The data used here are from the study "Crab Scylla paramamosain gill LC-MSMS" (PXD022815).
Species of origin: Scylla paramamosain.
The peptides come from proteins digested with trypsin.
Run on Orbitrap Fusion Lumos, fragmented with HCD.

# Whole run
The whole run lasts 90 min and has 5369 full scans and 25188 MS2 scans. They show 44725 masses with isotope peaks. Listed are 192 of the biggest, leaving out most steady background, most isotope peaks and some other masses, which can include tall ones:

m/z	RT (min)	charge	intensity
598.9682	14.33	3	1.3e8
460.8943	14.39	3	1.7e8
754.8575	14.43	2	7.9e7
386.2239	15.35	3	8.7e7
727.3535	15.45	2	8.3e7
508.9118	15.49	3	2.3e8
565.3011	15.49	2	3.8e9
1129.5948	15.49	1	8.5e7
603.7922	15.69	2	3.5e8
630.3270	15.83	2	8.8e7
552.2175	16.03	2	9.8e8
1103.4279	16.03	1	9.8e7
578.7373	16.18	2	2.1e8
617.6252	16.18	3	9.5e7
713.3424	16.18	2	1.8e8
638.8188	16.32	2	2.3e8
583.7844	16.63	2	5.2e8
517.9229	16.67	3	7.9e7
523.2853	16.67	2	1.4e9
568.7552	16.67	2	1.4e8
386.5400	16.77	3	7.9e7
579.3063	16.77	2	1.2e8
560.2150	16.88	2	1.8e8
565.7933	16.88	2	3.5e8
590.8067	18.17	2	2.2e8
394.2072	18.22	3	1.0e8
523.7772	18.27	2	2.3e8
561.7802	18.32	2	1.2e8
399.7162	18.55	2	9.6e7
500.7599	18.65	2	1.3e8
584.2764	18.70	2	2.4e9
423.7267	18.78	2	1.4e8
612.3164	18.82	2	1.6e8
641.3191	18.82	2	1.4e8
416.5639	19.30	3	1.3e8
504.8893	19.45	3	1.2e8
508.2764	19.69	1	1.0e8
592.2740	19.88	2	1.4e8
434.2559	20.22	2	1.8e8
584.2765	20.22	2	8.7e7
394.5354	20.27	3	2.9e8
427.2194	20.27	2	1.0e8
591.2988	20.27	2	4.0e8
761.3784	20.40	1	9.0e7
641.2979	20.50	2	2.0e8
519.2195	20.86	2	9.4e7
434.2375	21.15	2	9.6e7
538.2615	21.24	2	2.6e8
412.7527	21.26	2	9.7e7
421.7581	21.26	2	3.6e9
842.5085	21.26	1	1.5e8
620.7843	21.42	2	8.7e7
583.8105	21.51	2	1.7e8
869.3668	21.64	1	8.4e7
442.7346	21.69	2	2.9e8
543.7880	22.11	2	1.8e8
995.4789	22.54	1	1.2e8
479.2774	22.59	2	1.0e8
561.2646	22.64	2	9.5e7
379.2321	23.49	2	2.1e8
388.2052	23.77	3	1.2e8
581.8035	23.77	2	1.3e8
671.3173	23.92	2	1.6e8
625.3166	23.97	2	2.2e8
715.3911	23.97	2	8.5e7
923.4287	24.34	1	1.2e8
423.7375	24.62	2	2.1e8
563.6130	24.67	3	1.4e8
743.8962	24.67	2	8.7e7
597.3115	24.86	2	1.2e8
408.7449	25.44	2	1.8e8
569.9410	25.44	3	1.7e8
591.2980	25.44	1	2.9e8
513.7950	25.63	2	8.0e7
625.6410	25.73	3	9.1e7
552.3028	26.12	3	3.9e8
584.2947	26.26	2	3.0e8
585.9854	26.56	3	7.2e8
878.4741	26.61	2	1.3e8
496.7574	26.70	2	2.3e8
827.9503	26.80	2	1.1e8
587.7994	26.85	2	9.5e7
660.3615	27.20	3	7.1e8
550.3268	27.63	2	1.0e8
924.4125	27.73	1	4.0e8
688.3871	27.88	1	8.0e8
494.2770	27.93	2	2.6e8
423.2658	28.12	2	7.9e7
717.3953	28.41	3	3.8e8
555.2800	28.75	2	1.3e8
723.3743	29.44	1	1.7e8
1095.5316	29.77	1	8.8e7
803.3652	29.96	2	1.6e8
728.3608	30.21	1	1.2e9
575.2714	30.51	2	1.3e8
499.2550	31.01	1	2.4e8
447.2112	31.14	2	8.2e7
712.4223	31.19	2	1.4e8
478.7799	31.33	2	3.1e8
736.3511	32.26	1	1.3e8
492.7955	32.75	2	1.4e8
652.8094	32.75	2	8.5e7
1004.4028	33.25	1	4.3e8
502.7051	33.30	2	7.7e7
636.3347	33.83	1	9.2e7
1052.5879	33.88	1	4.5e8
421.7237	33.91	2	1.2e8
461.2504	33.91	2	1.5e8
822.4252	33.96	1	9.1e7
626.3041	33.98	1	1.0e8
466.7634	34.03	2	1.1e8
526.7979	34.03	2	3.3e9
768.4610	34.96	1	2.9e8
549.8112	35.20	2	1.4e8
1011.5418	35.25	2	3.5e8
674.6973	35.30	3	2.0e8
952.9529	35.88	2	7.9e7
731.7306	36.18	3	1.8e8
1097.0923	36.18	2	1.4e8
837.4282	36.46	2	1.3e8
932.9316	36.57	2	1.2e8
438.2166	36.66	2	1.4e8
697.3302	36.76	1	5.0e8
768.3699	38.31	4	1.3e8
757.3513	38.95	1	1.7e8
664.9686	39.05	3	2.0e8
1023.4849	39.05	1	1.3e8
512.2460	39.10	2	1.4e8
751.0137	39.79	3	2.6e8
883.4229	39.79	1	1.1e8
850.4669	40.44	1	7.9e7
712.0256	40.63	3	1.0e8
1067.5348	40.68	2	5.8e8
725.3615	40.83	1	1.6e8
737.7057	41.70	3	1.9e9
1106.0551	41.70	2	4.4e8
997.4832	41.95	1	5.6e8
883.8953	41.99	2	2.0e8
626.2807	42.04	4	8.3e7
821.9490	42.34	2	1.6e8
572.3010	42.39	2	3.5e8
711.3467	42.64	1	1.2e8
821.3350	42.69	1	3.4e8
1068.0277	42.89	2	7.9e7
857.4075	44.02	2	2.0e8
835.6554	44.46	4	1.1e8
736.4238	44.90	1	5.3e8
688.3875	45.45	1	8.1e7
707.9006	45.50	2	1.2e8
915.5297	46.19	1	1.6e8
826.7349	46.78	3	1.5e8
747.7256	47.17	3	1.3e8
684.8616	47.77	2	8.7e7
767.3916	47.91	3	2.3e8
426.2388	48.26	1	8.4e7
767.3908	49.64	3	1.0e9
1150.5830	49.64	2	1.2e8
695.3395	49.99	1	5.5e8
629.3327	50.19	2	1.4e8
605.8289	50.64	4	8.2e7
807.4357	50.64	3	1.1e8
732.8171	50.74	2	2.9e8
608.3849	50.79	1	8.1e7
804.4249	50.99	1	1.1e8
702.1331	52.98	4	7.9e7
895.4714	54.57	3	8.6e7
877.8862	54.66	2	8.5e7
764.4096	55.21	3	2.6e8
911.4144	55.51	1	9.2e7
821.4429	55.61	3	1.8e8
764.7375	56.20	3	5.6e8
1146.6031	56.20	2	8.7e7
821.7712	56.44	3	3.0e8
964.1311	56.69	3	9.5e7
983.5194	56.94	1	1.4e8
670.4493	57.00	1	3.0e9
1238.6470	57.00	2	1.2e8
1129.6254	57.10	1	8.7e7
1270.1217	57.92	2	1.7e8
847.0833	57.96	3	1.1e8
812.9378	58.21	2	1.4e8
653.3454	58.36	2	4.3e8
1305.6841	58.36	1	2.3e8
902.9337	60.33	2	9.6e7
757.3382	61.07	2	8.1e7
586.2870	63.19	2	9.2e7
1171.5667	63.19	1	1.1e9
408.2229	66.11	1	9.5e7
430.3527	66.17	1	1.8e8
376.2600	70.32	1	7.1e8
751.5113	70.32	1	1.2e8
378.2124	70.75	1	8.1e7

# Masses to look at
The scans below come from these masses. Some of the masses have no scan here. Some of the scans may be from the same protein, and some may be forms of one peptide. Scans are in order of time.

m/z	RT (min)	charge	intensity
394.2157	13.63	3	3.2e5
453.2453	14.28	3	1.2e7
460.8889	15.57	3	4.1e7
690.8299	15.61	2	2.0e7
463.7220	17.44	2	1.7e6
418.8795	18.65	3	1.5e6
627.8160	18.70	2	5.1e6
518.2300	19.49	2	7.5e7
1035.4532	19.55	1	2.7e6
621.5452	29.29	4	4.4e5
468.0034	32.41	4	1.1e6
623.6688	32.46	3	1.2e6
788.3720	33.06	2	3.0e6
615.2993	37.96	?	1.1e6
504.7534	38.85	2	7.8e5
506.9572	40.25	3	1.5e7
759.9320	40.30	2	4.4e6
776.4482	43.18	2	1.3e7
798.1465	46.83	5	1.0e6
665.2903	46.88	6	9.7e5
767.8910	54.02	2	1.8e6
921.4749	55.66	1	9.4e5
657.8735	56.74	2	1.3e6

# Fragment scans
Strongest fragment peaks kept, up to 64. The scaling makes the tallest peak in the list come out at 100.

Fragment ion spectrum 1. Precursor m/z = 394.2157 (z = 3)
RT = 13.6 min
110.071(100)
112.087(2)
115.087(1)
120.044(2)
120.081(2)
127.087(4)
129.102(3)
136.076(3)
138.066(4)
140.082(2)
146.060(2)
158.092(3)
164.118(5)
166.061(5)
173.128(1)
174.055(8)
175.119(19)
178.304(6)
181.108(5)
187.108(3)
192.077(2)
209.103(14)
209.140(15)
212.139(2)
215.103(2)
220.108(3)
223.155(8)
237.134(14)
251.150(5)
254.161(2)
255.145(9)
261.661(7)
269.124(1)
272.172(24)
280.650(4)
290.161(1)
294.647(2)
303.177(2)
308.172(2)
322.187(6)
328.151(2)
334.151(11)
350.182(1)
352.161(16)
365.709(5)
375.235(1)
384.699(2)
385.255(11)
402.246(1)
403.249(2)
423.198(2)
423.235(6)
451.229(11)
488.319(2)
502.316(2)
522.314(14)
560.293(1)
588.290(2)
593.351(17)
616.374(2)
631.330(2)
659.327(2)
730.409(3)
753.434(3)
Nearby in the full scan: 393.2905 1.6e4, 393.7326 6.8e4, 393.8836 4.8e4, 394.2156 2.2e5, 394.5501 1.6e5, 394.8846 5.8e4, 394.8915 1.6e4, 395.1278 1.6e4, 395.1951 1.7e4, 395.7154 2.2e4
Interpreted peaks:
m/z 175.119: y1+ +R
m/z 272.172: y2+ +P
m/z 385.255: y3+ +I
m/z 522.314: y4+ +H
m/z 261.661: y4++
m/z 593.351: y5+ +A
m/z 730.409: y6+ +H
m/z 365.709: y6++
m/z 237.134: b2+ +HV
m/z 352.161: b3+ +D
m/z 451.229: b4+ +V
m/z 588.290: b5+ +H
m/z 294.647: b5++
m/z 659.327: b6+ +A
m/z 158.092: y1-NH3+
m/z 254.161: y2-H2O+
m/z 255.145: y2-NH3+
m/z 334.151: b3-H2O+
m/z 209.140: a2+
m/z 423.235: a4+
m/z 560.293: a5+
m/z 631.330: a6+
m/z 181.108: HA-CO internal
m/z 187.108: VD-CO internal
m/z 209.103: HA internal
m/z 215.103: VD internal
m/z 223.155: HI-CO internal
m/z 251.150: HI internal
m/z 308.172: VHA internal
m/z 322.187: AHI internal
m/z 423.198: DVHA internal
m/z 110.071: imm H
m/z 112.087: imm R-NH3
Ranking:
1) HVDVHAHIPR (0.99)
Source protein: a variant or close relative of Tyrosinase copper-binding domain-containing protein (O3P69_004988, A0AAW0UDF1)

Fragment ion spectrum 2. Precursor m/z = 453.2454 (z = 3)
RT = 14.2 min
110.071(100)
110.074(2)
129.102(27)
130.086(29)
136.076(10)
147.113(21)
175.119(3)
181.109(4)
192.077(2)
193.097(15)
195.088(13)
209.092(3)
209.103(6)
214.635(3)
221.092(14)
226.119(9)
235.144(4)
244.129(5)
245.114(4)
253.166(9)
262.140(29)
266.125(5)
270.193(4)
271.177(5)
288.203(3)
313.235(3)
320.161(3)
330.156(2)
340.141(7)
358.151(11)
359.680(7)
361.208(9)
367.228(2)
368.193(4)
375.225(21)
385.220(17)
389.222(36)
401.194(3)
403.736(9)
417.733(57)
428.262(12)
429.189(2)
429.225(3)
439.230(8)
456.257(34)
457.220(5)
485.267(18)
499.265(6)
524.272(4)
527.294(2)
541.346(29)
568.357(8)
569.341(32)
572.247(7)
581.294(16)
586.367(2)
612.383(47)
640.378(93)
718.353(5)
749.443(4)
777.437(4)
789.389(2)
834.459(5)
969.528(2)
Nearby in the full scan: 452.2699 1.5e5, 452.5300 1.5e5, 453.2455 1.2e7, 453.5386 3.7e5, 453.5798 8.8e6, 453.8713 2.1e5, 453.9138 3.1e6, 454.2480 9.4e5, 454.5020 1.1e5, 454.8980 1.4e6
Interpreted peaks:
m/z 147.113: y1+ +K
m/z 262.140: y2+ +D
m/z 361.208: y3+ +V
m/z 181.109: y3++
m/z 524.272: y4+ +Y
m/z 581.294: y5+ +G
m/z 718.353: y6+ +H
m/z 359.680: y6++
m/z 789.389: y7+ +A
m/z 270.193: b2+ +IR
m/z 385.220: b3+ +D
m/z 456.257: b4+ +A
m/z 569.341: b5+ +I
m/z 640.378: b6+ +A
m/z 777.437: b7+ +H
m/z 389.222: b7++
m/z 834.459: b8+ +G
m/z 417.733: b8++
m/z 499.265: b9++ +Y
m/z 129.102: y1-H2O+
m/z 130.086: y1-NH3+
m/z 244.129: y2-H2O+
m/z 245.114: y2-NH3+
m/z 253.166: b2-NH3+
m/z 368.193: b3-NH3+
m/z 439.230: b4-NH3+
m/z 428.262: a4+
m/z 541.346: a5+
m/z 612.383: a6+
m/z 749.443: a7+
m/z 193.097: GY-CO internal
m/z 195.088: HG internal
m/z 209.103: AH internal
m/z 221.092: GY internal
m/z 266.125: AHG internal
m/z 320.161: GYV internal
m/z 358.151: HGY internal
m/z 429.189: AHGY internal
m/z 457.220: HGYV internal
m/z 110.071: imm H
m/z 136.076: imm Y
Ranking:
1) IRDAIAHGYVDK (0.99)
Source protein: Tyrosinase copper-binding domain-containing protein (O3P69_004988, A0AAW0UDF1)

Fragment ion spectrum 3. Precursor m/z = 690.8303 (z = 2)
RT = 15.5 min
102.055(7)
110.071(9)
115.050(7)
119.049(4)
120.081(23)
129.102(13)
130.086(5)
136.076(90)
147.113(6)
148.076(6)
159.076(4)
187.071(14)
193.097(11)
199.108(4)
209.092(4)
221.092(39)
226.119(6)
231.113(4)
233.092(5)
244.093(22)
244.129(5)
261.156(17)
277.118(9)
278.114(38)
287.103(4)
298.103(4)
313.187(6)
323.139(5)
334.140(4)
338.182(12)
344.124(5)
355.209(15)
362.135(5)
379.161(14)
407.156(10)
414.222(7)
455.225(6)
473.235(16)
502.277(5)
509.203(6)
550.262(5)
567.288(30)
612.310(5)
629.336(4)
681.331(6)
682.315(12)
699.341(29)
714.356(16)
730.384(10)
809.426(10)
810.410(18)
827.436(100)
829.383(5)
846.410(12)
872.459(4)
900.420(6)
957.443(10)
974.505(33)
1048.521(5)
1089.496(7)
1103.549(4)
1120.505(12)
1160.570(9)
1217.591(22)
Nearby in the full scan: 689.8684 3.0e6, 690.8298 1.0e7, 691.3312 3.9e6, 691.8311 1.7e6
Interpreted peaks:
m/z 147.113: y1+ +K
m/z 261.156: y2+ +N
m/z 473.235: y4+ +PD
m/z 629.336: y5+ +R
m/z 730.384: y6+ +T
m/z 827.436: y7+ +P
m/z 414.222: y7++
m/z 974.505: y8+ +F
m/z 1103.549: y9+ +E
m/z 1160.570: y10+ +G
m/z 1217.591: y11+ +G
m/z 221.092: b2+ +YG
m/z 278.114: b3+ +G
m/z 407.156: b4+ +E
m/z 1120.505: b10+
m/z 129.102: y1-H2O+
m/z 130.086: y1-NH3+
m/z 244.129: y2-NH3+
m/z 455.225: y4-H2O+
m/z 612.310: y5-NH3+
m/z 809.426: y7-H2O+
m/z 810.410: y7-NH3+
m/z 193.097: a2+
m/z 379.161: a4+
m/z 682.315: precursor-NH3++
m/z 115.050: GG internal
m/z 159.076: GE-CO internal
m/z 187.071: GE internal
m/z 199.108: PT internal
m/z 244.093: GGE internal
m/z 277.118: EF internal
m/z 334.140: GEF internal
m/z 355.209: PTR internal
m/z 502.277: FPTR internal
m/z 567.288: PTRPD internal
m/z 681.331: PTRPDN internal
m/z 102.055: imm E
m/z 120.081: imm F
m/z 136.076: imm Y
Ranking:
1) YGGEFPTRPDNK (0.99)
Source protein: Tyrosinase copper-binding domain-containing protein (O3P69_004988, A0AAW0UDF1)

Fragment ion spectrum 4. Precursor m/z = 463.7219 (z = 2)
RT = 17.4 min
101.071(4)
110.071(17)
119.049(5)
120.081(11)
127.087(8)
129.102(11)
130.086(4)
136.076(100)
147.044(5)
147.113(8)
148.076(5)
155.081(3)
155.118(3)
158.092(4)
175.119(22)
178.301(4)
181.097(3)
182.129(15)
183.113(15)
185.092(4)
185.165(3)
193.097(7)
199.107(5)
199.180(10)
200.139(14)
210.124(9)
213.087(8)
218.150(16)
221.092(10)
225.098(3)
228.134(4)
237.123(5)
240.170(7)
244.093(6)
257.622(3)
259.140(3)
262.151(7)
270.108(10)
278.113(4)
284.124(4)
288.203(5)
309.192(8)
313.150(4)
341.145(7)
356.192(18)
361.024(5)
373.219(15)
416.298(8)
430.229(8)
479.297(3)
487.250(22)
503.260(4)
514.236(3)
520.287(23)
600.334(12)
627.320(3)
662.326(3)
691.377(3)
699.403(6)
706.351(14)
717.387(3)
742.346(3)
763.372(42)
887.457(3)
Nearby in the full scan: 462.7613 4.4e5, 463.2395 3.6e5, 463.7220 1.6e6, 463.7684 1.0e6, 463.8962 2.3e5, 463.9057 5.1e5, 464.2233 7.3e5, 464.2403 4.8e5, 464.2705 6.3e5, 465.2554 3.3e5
Relative to scan 3, this peptide measures about 454.22 Da lighter. Shared peaks include that scan's b2+ and b3+. Shifted by that mass: scan 3's y5+ to 175.119 (y1+ here), y7+ to 373.219 (y3+ here), y8+ to 520.287 (y4+ here), y10+ to 706.351 (y6+ here), y11+ to 763.372 (y7+ here).
Interpreted peaks:
m/z 175.119: y1+ +R
m/z 373.219: y3+ +PT
m/z 520.287: y4+ +F
m/z 706.351: y6+ +GE
m/z 763.372: y7+ +G
m/z 221.092: b2+ +YG
m/z 278.113: b3+ +G
m/z 158.092: y1-NH3+
m/z 259.140: y2-NH3+
m/z 356.192: y3-NH3+
m/z 503.260: y4-NH3+
m/z 193.097: a2+
m/z 181.097: PT-H2O internal
m/z 199.107: PT internal
m/z 244.093: GGE internal
m/z 120.081: imm F
m/z 136.076: imm Y
Ranking:
1) YGGEFPTR (0.99)
Source protein: Tyrosinase copper-binding domain-containing protein (O3P69_004988, A0AAW0UDF1)

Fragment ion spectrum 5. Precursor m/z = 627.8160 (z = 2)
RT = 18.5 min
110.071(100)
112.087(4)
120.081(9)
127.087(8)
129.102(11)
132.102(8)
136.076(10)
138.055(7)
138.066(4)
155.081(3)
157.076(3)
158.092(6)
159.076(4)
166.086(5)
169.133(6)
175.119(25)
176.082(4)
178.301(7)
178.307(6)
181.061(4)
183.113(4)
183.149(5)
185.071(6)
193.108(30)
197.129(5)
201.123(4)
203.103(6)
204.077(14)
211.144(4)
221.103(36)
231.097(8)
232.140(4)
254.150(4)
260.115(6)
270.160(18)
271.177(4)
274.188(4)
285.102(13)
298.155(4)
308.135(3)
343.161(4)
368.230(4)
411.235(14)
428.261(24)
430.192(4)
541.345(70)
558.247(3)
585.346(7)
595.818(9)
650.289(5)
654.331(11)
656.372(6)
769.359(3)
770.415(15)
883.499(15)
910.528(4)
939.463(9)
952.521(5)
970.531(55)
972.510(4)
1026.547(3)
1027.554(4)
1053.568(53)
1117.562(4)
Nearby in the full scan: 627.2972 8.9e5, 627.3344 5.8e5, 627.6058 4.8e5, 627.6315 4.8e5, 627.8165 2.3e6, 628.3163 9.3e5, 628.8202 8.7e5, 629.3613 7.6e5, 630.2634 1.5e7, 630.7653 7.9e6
Interpreted peaks:
m/z 175.119: y1+ +R
m/z 232.140: y2+ +G
m/z 428.261: y4+ +PV
m/z 541.345: y5+ +L
m/z 271.177: y5++
m/z 656.372: y6+ +D
m/z 770.415: y7+ +N
m/z 883.499: y8+ +I
m/z 970.531: y9+ +S
m/z 1117.562: y10+ +M[Oxidation]
m/z 285.102: b2+ +HM[Oxidation]
m/z 158.092: y1-NH3+
m/z 411.235: y4-NH3+
m/z 952.521: y9-H2O+
m/z 1053.568: y10-CH4SO+
m/z 221.103: b2-CH4SO+
m/z 308.135: b3-CH4SO+
m/z 650.289: b6-CH4SO+
m/z 595.818: precursor-CH4SO++
m/z 169.133: PV-CO internal
m/z 183.113: SI-H2O internal
m/z 183.149: LP-CO internal
m/z 197.129: PV internal
m/z 201.123: SI internal
m/z 211.144: LP internal
m/z 254.150: PVG internal
m/z 343.161: IND internal
m/z 430.192: SIND internal
m/z 110.071: imm H
m/z 112.087: imm R-NH3
Ranking:
1) HM[Oxidation]SINDLPVGR (0.99)
Source protein: thioredoxin-dependent peroxiredoxin (O3P69_011146, A0AAW0SSS3)

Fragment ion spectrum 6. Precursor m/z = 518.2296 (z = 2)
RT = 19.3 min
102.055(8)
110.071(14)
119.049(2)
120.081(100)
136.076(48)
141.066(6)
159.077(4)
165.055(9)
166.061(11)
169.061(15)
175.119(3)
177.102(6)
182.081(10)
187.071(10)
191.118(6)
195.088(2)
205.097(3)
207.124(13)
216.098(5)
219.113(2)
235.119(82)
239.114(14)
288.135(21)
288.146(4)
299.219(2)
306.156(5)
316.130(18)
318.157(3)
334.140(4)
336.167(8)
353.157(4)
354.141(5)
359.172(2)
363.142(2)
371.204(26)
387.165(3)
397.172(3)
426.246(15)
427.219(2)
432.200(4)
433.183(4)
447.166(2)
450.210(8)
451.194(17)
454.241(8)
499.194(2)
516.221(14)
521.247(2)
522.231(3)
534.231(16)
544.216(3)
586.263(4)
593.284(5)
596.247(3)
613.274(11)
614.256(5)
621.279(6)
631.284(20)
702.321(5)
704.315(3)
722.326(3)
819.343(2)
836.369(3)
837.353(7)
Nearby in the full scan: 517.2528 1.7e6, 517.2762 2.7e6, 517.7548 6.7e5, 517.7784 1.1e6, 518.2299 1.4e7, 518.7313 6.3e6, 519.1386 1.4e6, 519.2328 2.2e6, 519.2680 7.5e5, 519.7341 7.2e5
Interpreted peaks:
m/z 182.081: y1+ +Y
m/z 397.172: y3+ +TN
m/z 534.231: y4+ +H
m/z 631.284: y5+ +P
m/z 702.321: y6+ +A
m/z 187.071: b2+ +EG
m/z 334.140: b3+ +F
m/z 516.221: y4-H2O+
m/z 613.274: y5-H2O+
m/z 614.256: y5-NH3+
m/z 169.061: b2-H2O+
m/z 316.130: b3-H2O+
m/z 387.165: b4-H2O+
m/z 621.279: b6-H2O+
m/z 722.326: b7-H2O+
m/z 836.369: b8-H2O+
m/z 837.353: b8-NH3+
m/z 102.055: a1+
m/z 159.077: a2+
m/z 177.102: GF-CO internal
m/z 191.118: FA-CO internal
m/z 205.097: GF internal
m/z 207.124: PH-CO internal
m/z 216.098: TN internal
m/z 219.113: FA internal
m/z 235.119: PH internal
m/z 239.114: HT internal
m/z 306.156: APH internal
m/z 318.157: PHT-H2O internal
m/z 336.167: PHT internal
m/z 353.157: HTN internal
m/z 450.210: PHTN internal
m/z 110.071: imm H
m/z 120.081: imm F
m/z 136.076: imm Y
Ranking:
1) EGFAPHTNY (0.99)
Source protein: Tyrosinase copper-binding domain-containing protein (O3P69_004988, A0AAW0UDF1)

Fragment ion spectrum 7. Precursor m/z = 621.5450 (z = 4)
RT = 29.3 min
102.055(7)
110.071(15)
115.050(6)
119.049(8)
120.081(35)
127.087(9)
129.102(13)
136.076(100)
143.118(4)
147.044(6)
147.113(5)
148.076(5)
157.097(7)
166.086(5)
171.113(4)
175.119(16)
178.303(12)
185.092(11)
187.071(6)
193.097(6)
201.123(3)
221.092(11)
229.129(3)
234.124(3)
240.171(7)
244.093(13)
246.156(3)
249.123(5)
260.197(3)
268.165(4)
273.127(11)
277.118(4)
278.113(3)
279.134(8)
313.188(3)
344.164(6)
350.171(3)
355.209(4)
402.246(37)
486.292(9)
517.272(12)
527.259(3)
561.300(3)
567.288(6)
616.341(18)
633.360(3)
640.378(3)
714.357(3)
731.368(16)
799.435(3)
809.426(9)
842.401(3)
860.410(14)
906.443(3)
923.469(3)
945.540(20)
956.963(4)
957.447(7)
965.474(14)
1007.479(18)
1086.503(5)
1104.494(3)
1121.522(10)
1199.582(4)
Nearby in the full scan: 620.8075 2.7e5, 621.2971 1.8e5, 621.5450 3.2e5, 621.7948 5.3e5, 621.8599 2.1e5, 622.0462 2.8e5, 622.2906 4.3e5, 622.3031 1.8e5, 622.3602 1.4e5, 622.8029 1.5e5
Against scan 3, this peptide measures about 1102.50 Da heavier. The peaks in common include scan 3's b2+ and b3+. Shifted by that mass, divided by the ion's charge: that scan's y7++ to 965.474 (y17++ here).
Interpreted peaks:
m/z 175.119: y1+ +R
m/z 246.156: y2+ +A
m/z 402.246: y4+ +GV
m/z 517.272: y5+ +D
m/z 616.341: y6+ +V
m/z 731.368: y7+ +D
m/z 860.410: y8+ +E
m/z 1007.479: y9+ +F
m/z 1121.522: y10+ +N
m/z 965.474: y17++
m/z 221.092: b2+ +YG
m/z 278.113: b3+ +G
m/z 229.129: y2-NH3+
m/z 842.401: y8-H2O+
m/z 1104.494: y10-NH3+
m/z 956.963: y17-NH3++
m/z 193.097: a2+
m/z 115.050: GG internal
m/z 129.102: GV-CO internal
m/z 143.118: VA-CO internal
m/z 157.097: GV internal
m/z 171.113: VA internal
m/z 187.071: GE internal
m/z 244.093: GGE internal
m/z 249.123: EF-CO internal
m/z 277.118: EF internal
m/z 355.209: PTR internal
m/z 567.288: PTRPD internal
m/z 102.055: imm E
m/z 120.081: imm F
m/z 136.076: imm Y
Ranking:
1) YGGEFPTRPDNKNFEDVDGVAR (0.99)
Source protein: Tyrosinase copper-binding domain-containing protein (O3P69_004988, A0AAW0UDF1)

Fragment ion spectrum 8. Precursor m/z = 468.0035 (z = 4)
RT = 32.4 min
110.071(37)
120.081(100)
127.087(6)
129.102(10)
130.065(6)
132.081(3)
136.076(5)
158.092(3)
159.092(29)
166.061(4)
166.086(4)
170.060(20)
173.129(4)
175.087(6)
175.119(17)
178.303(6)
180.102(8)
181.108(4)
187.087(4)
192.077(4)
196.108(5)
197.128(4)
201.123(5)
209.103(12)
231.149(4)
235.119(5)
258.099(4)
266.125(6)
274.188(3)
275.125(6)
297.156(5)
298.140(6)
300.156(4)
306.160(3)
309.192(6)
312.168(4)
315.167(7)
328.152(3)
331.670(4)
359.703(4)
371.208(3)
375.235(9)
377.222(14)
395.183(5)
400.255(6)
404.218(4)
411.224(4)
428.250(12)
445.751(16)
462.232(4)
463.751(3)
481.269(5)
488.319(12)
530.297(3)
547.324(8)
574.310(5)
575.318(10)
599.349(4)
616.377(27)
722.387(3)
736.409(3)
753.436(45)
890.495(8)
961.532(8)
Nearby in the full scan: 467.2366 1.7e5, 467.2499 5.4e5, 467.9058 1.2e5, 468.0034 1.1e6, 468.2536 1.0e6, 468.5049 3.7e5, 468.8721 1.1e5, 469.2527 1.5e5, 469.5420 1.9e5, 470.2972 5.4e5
Interpreted peaks:
m/z 175.119: y1+ +R
m/z 274.188: y2+ +V
m/z 375.235: y3+ +T
m/z 488.319: y4+ +L
m/z 616.377: y5+ +Q
m/z 753.436: y6+ +H
m/z 377.222: y6++
m/z 890.495: y7+ +H
m/z 445.751: y7++
m/z 961.532: y8+ +A
m/z 481.269: y8++
m/z 574.310: y9++ +W
m/z 315.167: b3+ +KGE
m/z 428.250: b4+ +L
m/z 575.318: b5+ +F
m/z 722.387: b6+ +F
m/z 158.092: y1-NH3+
m/z 599.349: y5-NH3+
m/z 736.409: y6-NH3+
m/z 297.156: b3-H2O+
m/z 298.140: b3-NH3+
m/z 411.224: b4-NH3+
m/z 400.255: a4+
m/z 547.324: a5+
m/z 463.751: precursor-NH3++++
m/z 173.129: TV-CO internal
m/z 181.108: AH-CO internal
m/z 201.123: TV internal
m/z 209.103: AH internal
m/z 266.125: HQ internal
m/z 275.125: HH internal
m/z 300.156: GEL internal
m/z 395.183: WAH internal
m/z 110.071: imm H
m/z 120.081: imm F
m/z 159.092: imm W
Ranking:
1) KGELFFWAHHQLTVR (0.99)
Source protein: Tyrosinase copper-binding domain-containing protein (O3P69_004988, A0AAW0UDF1)

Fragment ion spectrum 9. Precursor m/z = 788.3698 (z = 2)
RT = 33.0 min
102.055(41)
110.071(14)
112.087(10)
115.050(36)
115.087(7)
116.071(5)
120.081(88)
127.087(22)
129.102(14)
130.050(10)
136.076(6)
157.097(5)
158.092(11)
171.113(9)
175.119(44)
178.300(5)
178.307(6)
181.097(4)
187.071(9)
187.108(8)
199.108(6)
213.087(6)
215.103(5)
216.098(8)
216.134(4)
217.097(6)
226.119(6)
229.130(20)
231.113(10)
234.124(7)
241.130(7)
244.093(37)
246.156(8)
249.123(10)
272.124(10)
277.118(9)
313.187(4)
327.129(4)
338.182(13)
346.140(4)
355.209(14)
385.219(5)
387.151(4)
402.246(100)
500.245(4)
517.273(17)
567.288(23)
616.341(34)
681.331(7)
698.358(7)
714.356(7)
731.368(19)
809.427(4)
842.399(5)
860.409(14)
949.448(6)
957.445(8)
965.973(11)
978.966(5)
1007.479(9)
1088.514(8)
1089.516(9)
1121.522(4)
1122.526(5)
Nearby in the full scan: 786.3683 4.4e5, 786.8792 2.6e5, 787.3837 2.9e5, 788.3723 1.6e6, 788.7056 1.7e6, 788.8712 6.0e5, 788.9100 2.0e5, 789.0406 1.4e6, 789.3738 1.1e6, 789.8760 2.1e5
Against scan 7, this peptide measures about 907.43 Da lighter. Recurring here: that scan's y2+, y4+, y5+, y6+, y7+, y8+, y9+ and y10+.
Interpreted peaks:
m/z 175.119: y1+ +R
m/z 246.156: y2+ +A
m/z 402.246: y4+ +GV
m/z 517.273: y5+ +D
m/z 616.341: y6+ +V
m/z 731.368: y7+ +D
m/z 860.409: y8+ +E
m/z 1007.479: y9+ +F
m/z 1121.522: y10+ +N
m/z 213.087: b2+ +PD
m/z 327.129: b3+ +N
m/z 158.092: y1-NH3+
m/z 229.130: y2-NH3+
m/z 385.219: y4-NH3+
m/z 500.245: y5-NH3+
m/z 842.399: y8-H2O+
m/z 129.102: GV-CO internal
m/z 157.097: GV internal
m/z 171.113: VA internal
m/z 187.108: DV-CO internal
m/z 215.103: DV internal
m/z 249.123: FE-CO internal
m/z 272.124: VDG internal
m/z 277.118: FE internal
m/z 387.151: DVDG internal
m/z 102.055: imm E
m/z 112.087: imm R-NH3
m/z 120.081: imm F
m/z 1122.526: y10+ 13C
Ranking:
1) PDNKNFEDVDGVAR (0.99)
Source protein: Tyrosinase copper-binding domain-containing protein (O3P69_004988, A0AAW0UDF1)

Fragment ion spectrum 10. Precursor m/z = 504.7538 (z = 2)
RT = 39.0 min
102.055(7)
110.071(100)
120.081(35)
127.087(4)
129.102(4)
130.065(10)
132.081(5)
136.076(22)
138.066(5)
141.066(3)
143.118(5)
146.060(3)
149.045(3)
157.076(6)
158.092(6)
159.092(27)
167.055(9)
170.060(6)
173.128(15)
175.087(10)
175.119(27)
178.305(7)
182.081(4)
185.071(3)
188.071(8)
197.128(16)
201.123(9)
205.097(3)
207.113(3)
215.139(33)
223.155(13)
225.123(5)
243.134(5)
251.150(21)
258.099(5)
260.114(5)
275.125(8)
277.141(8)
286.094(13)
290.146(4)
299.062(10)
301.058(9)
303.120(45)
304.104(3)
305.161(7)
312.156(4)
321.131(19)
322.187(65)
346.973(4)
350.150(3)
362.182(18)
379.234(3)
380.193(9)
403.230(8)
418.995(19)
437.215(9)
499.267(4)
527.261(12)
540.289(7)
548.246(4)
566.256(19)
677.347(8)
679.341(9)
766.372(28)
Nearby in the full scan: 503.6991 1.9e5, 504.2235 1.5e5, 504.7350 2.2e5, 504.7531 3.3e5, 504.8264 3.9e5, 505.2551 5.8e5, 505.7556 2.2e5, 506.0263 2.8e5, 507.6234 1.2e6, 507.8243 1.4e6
Interpreted peaks:
m/z 175.119: y1+ +R
m/z 322.187: y2+ +F
m/z 437.215: y3+ +D
m/z 566.256: y4+ +E
m/z 679.341: y5+ +L
m/z 766.372: y6+ +S
m/z 243.134: b2+ +EL
m/z 158.092: y1-NH3+
m/z 305.161: y2-NH3+
m/z 548.246: y4-H2O+
m/z 225.123: b2-H2O+
m/z 312.156: b3-H2O+
m/z 102.055: a1+
m/z 215.139: a2+
m/z 120.081: imm F
Ranking:
1) ELSLEDFR (0.99)
Source protein: thioredoxin-dependent peroxiredoxin (O3P69_011146, A0AAW0SSS3)

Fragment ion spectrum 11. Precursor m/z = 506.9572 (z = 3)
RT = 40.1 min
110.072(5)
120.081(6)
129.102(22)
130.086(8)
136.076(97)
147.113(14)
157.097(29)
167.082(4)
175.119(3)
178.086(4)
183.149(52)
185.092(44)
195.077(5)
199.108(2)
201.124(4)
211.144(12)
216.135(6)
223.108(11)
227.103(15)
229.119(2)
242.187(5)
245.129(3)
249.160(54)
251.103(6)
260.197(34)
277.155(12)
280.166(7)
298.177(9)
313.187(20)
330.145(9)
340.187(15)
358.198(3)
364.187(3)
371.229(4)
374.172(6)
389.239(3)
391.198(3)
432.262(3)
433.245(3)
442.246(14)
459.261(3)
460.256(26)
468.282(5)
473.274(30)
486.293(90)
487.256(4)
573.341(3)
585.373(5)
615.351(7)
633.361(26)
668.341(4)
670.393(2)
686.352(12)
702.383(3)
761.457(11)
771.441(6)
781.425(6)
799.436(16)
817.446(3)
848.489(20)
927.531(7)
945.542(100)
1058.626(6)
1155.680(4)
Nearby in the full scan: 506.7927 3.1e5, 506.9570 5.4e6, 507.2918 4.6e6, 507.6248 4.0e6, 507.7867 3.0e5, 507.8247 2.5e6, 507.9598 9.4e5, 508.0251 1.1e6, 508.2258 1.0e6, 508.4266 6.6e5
Interpreted peaks:
m/z 147.113: y1+ +K
m/z 260.197: y2+ +L
m/z 389.239: y3+ +E
m/z 486.293: y4+ +P
m/z 633.361: y5+ +F
m/z 761.457: y6+ +K
m/z 848.489: y7+ +S
m/z 945.542: y8+ +P
m/z 473.274: y8++
m/z 1058.626: y9+ +I
m/z 1155.680: y10+ +P
m/z 277.155: b2+ +IY
m/z 364.187: b3+ +S
m/z 129.102: y1-H2O+
m/z 130.086: y1-NH3+
m/z 242.187: y2-H2O+
m/z 371.229: y3-H2O+
m/z 468.282: y4-H2O+
m/z 615.351: y5-H2O+
m/z 927.531: y8-H2O+
m/z 249.160: a2+
m/z 157.097: SP-CO internal
m/z 167.082: SP-H2O internal
m/z 183.149: PI-CO internal
m/z 185.092: SP internal
m/z 199.108: PE-CO internal
m/z 211.144: PI internal
m/z 216.135: SK internal
m/z 223.108: YS-CO internal
m/z 227.103: PE internal
m/z 245.129: FP internal
m/z 251.103: YS internal
m/z 280.166: SPI-H2O internal
m/z 298.177: SPI internal
m/z 313.187: PSK internal
m/z 340.187: PEL internal
m/z 374.172: FPE internal
m/z 460.256: PSKF internal
m/z 487.256: FPEL internal
m/z 670.393: PIPSKF internal
m/z 686.352: PSKFPE internal
m/z 120.081: imm F
m/z 136.076: imm Y
Ranking:
1) IYSPIPSKFPELK (0.99)
Source protein: a variant or close relative of Tyrosinase copper-binding domain-containing protein (O3P69_004988, A0AAW0UDF1)

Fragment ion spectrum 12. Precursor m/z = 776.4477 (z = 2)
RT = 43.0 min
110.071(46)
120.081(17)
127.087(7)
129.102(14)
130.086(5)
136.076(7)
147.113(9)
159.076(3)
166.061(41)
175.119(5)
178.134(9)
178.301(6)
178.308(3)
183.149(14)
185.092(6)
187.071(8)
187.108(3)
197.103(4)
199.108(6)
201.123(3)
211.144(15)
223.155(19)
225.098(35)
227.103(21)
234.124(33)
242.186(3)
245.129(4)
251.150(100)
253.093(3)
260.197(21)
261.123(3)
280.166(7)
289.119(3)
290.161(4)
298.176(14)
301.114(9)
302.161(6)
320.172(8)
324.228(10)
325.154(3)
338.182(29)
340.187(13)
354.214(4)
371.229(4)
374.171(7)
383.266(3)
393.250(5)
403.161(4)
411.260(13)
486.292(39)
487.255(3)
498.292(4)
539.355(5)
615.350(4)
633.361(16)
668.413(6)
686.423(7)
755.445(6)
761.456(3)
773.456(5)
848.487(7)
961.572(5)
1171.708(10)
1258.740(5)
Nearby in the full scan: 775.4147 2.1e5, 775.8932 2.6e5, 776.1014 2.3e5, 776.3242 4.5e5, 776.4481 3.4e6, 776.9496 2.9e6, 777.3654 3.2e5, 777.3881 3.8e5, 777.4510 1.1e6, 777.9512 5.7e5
Interpreted peaks: no assignments
Ranking: no peptide assigned

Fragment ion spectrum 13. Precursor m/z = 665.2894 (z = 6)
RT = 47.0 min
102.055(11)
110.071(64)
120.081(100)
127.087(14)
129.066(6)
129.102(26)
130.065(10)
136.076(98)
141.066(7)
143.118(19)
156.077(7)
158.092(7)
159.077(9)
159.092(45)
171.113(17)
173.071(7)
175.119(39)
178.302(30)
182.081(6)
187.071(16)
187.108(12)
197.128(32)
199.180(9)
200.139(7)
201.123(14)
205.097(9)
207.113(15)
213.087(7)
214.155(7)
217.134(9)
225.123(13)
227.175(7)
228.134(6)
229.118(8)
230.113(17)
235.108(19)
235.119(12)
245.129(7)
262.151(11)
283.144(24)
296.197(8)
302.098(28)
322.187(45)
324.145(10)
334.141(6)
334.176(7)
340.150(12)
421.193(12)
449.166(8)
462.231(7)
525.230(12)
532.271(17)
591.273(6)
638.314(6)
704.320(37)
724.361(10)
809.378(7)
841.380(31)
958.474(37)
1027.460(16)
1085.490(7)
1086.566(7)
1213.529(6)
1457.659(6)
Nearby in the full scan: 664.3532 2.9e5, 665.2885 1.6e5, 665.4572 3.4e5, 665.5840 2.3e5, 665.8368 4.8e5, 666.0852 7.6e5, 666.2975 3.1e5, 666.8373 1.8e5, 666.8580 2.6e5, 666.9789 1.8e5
Interpreted peaks:
m/z 175.119: y1+ +R
m/z 532.271: y4+ +EID
m/z 704.320: y6+ +GD
m/z 841.380: y7+ +H
m/z 421.193: y7++
m/z 1027.460: y8+ +W
m/z 1213.529: y9+ +W
m/z 1457.659: y11+ +PF
m/z 171.113: b2+ +VA
m/z 334.176: b3+ +Y
m/z 158.092: y1-NH3+
m/z 143.118: a2+
m/z 159.077: GE-CO internal
m/z 187.071: GE internal
m/z 201.123: DI-CO internal
m/z 205.097: FG internal
m/z 207.113: AY-CO internal
m/z 217.134: FP-CO internal
m/z 229.118: DI internal
m/z 235.108: AY internal
m/z 245.129: FP internal
m/z 302.098: GED internal
m/z 324.145: HW internal
m/z 334.141: FGE internal
m/z 449.166: FGED internal
m/z 102.055: imm E
m/z 110.071: imm H
m/z 120.081: imm F
m/z 136.076: imm Y
m/z 159.092: imm W
Ranking:
1) VAYFGEDIGM[Oxidation]N[Deamidated]SHHVHWHMDFPFWWHGDEIDR with an M+2 precursor (0.70)
2) VAYFGEDIGMNSHHVHWHM[Oxidation]DFPFWWHGDEIDR with an M+3 precursor (0.10)
3) VAYFGEDIGM[Oxidation]NSHHVHWHMDFPFWWHGDEIDR with an M+3 precursor (0.05)
Source protein: Tyrosinase copper-binding domain-containing protein (O3P69_004988, A0AAW0UDF1)

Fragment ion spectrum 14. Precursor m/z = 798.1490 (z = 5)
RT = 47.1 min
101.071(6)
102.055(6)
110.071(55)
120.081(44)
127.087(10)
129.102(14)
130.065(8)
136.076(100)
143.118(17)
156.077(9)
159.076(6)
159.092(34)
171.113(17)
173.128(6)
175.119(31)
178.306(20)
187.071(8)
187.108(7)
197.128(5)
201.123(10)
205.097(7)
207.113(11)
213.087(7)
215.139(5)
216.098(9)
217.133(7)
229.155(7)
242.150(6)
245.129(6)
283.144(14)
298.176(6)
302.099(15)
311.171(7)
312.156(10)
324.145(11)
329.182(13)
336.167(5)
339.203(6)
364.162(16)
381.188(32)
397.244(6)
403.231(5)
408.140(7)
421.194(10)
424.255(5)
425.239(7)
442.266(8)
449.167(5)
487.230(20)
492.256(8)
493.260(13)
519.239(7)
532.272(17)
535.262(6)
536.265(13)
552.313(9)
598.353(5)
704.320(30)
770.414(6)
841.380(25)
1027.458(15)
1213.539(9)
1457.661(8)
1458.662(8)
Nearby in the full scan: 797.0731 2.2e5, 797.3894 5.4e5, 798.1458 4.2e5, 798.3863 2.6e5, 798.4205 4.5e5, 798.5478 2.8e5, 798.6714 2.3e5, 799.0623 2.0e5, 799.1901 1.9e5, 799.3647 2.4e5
Interpreted peaks:
m/z 175.119: y1+ +R
m/z 403.231: y3+ +ID
m/z 532.272: y4+ +E
m/z 704.320: y6+ +GD
m/z 841.380: y7+ +H
m/z 421.194: y7++
m/z 1027.458: y8+ +W
m/z 1213.539: y9+ +W
m/z 1457.661: y11+ +PF
m/z 171.113: b2+ +VA
m/z 143.118: a2+
m/z 159.076: GE-CO internal
m/z 187.071: GE internal
m/z 205.097: FG internal
m/z 217.133: FP-CO internal
m/z 245.129: FP internal
m/z 302.099: GED internal
m/z 324.145: HW internal
m/z 449.167: FGED internal
m/z 102.055: imm E
m/z 110.071: imm H
m/z 120.081: imm F
m/z 136.076: imm Y
m/z 159.092: imm W
m/z 1458.662: y11+ 13C
Ranking:
1) VAYFGEDIGMN[Deamidated]SHHVHWHM[Oxidation]DFPFWWHGDEIDR with an M+2 precursor (0.75)
2) VAYFGEDIGMNSHHVHWHM[Oxidation]DFPFWWHGDEIDR with an M+3 precursor (0.05)
3) VAYFGEDIGM[Oxidation]NSHHVHWHMDFPFWWHGDEIDR with an M+3 precursor (0.05)
Source protein: Tyrosinase copper-binding domain-containing protein (O3P69_004988, A0AAW0UDF1)

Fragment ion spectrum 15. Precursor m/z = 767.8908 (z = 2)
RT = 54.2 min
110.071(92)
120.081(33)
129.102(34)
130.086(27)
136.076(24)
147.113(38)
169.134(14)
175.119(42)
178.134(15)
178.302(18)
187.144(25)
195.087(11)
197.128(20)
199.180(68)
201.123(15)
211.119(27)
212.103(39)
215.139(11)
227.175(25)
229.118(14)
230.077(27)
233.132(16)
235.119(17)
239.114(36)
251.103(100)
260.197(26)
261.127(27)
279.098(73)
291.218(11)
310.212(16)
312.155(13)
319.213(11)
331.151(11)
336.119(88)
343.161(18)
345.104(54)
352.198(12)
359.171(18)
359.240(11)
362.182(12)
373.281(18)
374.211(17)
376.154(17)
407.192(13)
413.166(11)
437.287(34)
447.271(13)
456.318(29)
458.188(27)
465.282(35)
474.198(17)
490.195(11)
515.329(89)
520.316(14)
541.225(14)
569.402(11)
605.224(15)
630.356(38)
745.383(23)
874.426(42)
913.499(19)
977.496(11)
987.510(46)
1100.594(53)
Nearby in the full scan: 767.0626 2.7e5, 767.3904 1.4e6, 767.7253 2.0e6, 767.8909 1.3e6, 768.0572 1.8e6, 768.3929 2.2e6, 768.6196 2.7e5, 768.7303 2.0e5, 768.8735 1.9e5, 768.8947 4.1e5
Interpreted peaks:
m/z 175.119: y1+ +R
m/z 359.240: y3+ +AL
m/z 515.329: y5+ +GV
m/z 630.356: y6+ +D
m/z 745.383: y7+ +D
m/z 874.426: y8+ +E
m/z 987.510: y9+ +L
m/z 1100.594: y10+ +L
m/z 279.098: b2+ +DY
m/z 336.119: b3+ +G
m/z 251.103: a2+
m/z 343.161: DGVA internal
m/z 136.076: imm Y
Ranking:
1) DYGVLLEDDGVALR (0.99)
Source protein: thioredoxin-dependent peroxiredoxin (O3P69_011146, A0AAW0SSS3)

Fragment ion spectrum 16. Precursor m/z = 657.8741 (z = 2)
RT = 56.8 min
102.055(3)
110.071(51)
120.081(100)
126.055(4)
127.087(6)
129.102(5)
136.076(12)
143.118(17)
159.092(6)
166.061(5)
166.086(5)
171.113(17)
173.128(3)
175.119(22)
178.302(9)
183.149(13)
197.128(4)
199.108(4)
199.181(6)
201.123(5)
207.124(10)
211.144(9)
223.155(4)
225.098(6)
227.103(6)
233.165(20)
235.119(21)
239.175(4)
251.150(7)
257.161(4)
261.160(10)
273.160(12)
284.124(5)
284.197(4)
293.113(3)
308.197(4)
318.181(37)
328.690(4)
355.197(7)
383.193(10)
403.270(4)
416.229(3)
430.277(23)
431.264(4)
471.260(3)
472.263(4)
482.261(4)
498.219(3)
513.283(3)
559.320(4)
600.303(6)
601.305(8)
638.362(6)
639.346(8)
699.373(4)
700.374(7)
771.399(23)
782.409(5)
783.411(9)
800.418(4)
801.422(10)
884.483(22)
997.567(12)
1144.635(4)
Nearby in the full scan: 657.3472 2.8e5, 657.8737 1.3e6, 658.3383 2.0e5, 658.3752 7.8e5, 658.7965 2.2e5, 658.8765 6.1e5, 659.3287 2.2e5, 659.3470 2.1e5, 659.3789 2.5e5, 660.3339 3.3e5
Interpreted peaks:
m/z 175.119: y1+ +R
m/z 430.277: y4+ +GVV
m/z 559.320: y5+ +E
m/z 328.690: y6++ +P
m/z 771.399: y7+ +D
m/z 884.483: y8+ +I
m/z 997.567: y9+ +L
m/z 1144.635: y10+ +F
m/z 171.113: b2+ +GL
m/z 318.181: b3+ +F
m/z 431.264: b4+ +L
m/z 257.161: y2-NH3+
m/z 638.362: y6-H2O+
m/z 639.346: y6-NH3+
m/z 143.118: a2+
m/z 403.270: a4+
m/z 199.108: PE-CO internal
m/z 227.103: PE internal
m/z 233.165: LF-CO internal
m/z 261.160: LF internal
m/z 284.124: PEG internal
m/z 383.193: PEGV internal
m/z 482.261: PEGVV internal
m/z 102.055: imm E
m/z 120.081: imm F
Ranking:
1) GLFLIDPEGVVR (0.99)
Source protein: thioredoxin-dependent peroxiredoxin (O3P69_011146, A0AAW0SSS3)

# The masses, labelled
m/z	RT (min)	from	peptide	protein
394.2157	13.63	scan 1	HVDVHAHIPR	a variant or close relative of Tyrosinase copper-binding domain-containing protein (A0AAW0UDF1)
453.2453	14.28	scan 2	IRDAIAHGYVDK	Tyrosinase copper-binding domain-containing protein (A0AAW0UDF1)
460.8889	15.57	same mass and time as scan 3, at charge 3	YGGEFPTRPDNK	Tyrosinase copper-binding domain-containing protein (A0AAW0UDF1)
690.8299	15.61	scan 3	YGGEFPTRPDNK	Tyrosinase copper-binding domain-containing protein (A0AAW0UDF1)
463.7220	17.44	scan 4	YGGEFPTR	Tyrosinase copper-binding domain-containing protein (A0AAW0UDF1)
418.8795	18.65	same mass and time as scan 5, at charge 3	HM[Oxidation]SINDLPVGR	thioredoxin-dependent peroxiredoxin (A0AAW0SSS3)
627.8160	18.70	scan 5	HM[Oxidation]SINDLPVGR	thioredoxin-dependent peroxiredoxin (A0AAW0SSS3)
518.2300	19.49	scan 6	EGFAPHTNY	Tyrosinase copper-binding domain-containing protein (A0AAW0UDF1)
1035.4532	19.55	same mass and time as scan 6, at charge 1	EGFAPHTNY	Tyrosinase copper-binding domain-containing protein (A0AAW0UDF1)
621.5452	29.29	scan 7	YGGEFPTRPDNKNFEDVDGVAR	Tyrosinase copper-binding domain-containing protein (A0AAW0UDF1)
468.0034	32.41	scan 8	KGELFFWAHHQLTVR	Tyrosinase copper-binding domain-containing protein (A0AAW0UDF1)
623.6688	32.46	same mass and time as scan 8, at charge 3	KGELFFWAHHQLTVR	Tyrosinase copper-binding domain-containing protein (A0AAW0UDF1)
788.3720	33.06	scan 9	PDNKNFEDVDGVAR	Tyrosinase copper-binding domain-containing protein (A0AAW0UDF1)
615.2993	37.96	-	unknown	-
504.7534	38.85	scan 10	ELSLEDFR	thioredoxin-dependent peroxiredoxin (A0AAW0SSS3)
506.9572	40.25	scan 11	IYSPIPSKFPELK	a variant or close relative of Tyrosinase copper-binding domain-containing protein (A0AAW0UDF1)
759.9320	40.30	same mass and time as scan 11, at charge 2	IYSPIPSKFPELK	a variant or close relative of Tyrosinase copper-binding domain-containing protein (A0AAW0UDF1)
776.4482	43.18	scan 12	unknown	-
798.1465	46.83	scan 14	VAYFGEDIGMN[Deamidated]SHHVHWHM[Oxidation]DFPFWWHGDEIDR with an M+2 precursor (modification uncertain)	Tyrosinase copper-binding domain-containing protein (A0AAW0UDF1)
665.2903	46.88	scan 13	VAYFGEDIGM[Oxidation]N[Deamidated]SHHVHWHMDFPFWWHGDEIDR with an M+2 precursor (modification uncertain)	Tyrosinase copper-binding domain-containing protein (A0AAW0UDF1)
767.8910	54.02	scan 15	DYGVLLEDDGVALR	thioredoxin-dependent peroxiredoxin (A0AAW0SSS3)
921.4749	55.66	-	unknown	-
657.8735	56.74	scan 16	GLFLIDPEGVVR	thioredoxin-dependent peroxiredoxin (A0AAW0SSS3)

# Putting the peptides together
- Scans 1, 2, 3, 4, 6, 7, 8, 9, 11, 13 and 14: 10 peptides of Tyrosinase copper-binding domain-containing protein (O3P69_004988, A0AAW0UDF1) or of its close relatives.
- Scans 5, 10, 15 and 16: 4 peptides of thioredoxin-dependent peroxiredoxin (O3P69_011146, A0AAW0SSS3). These scans cover residues 58-65 and 145-181 of its 229 residues.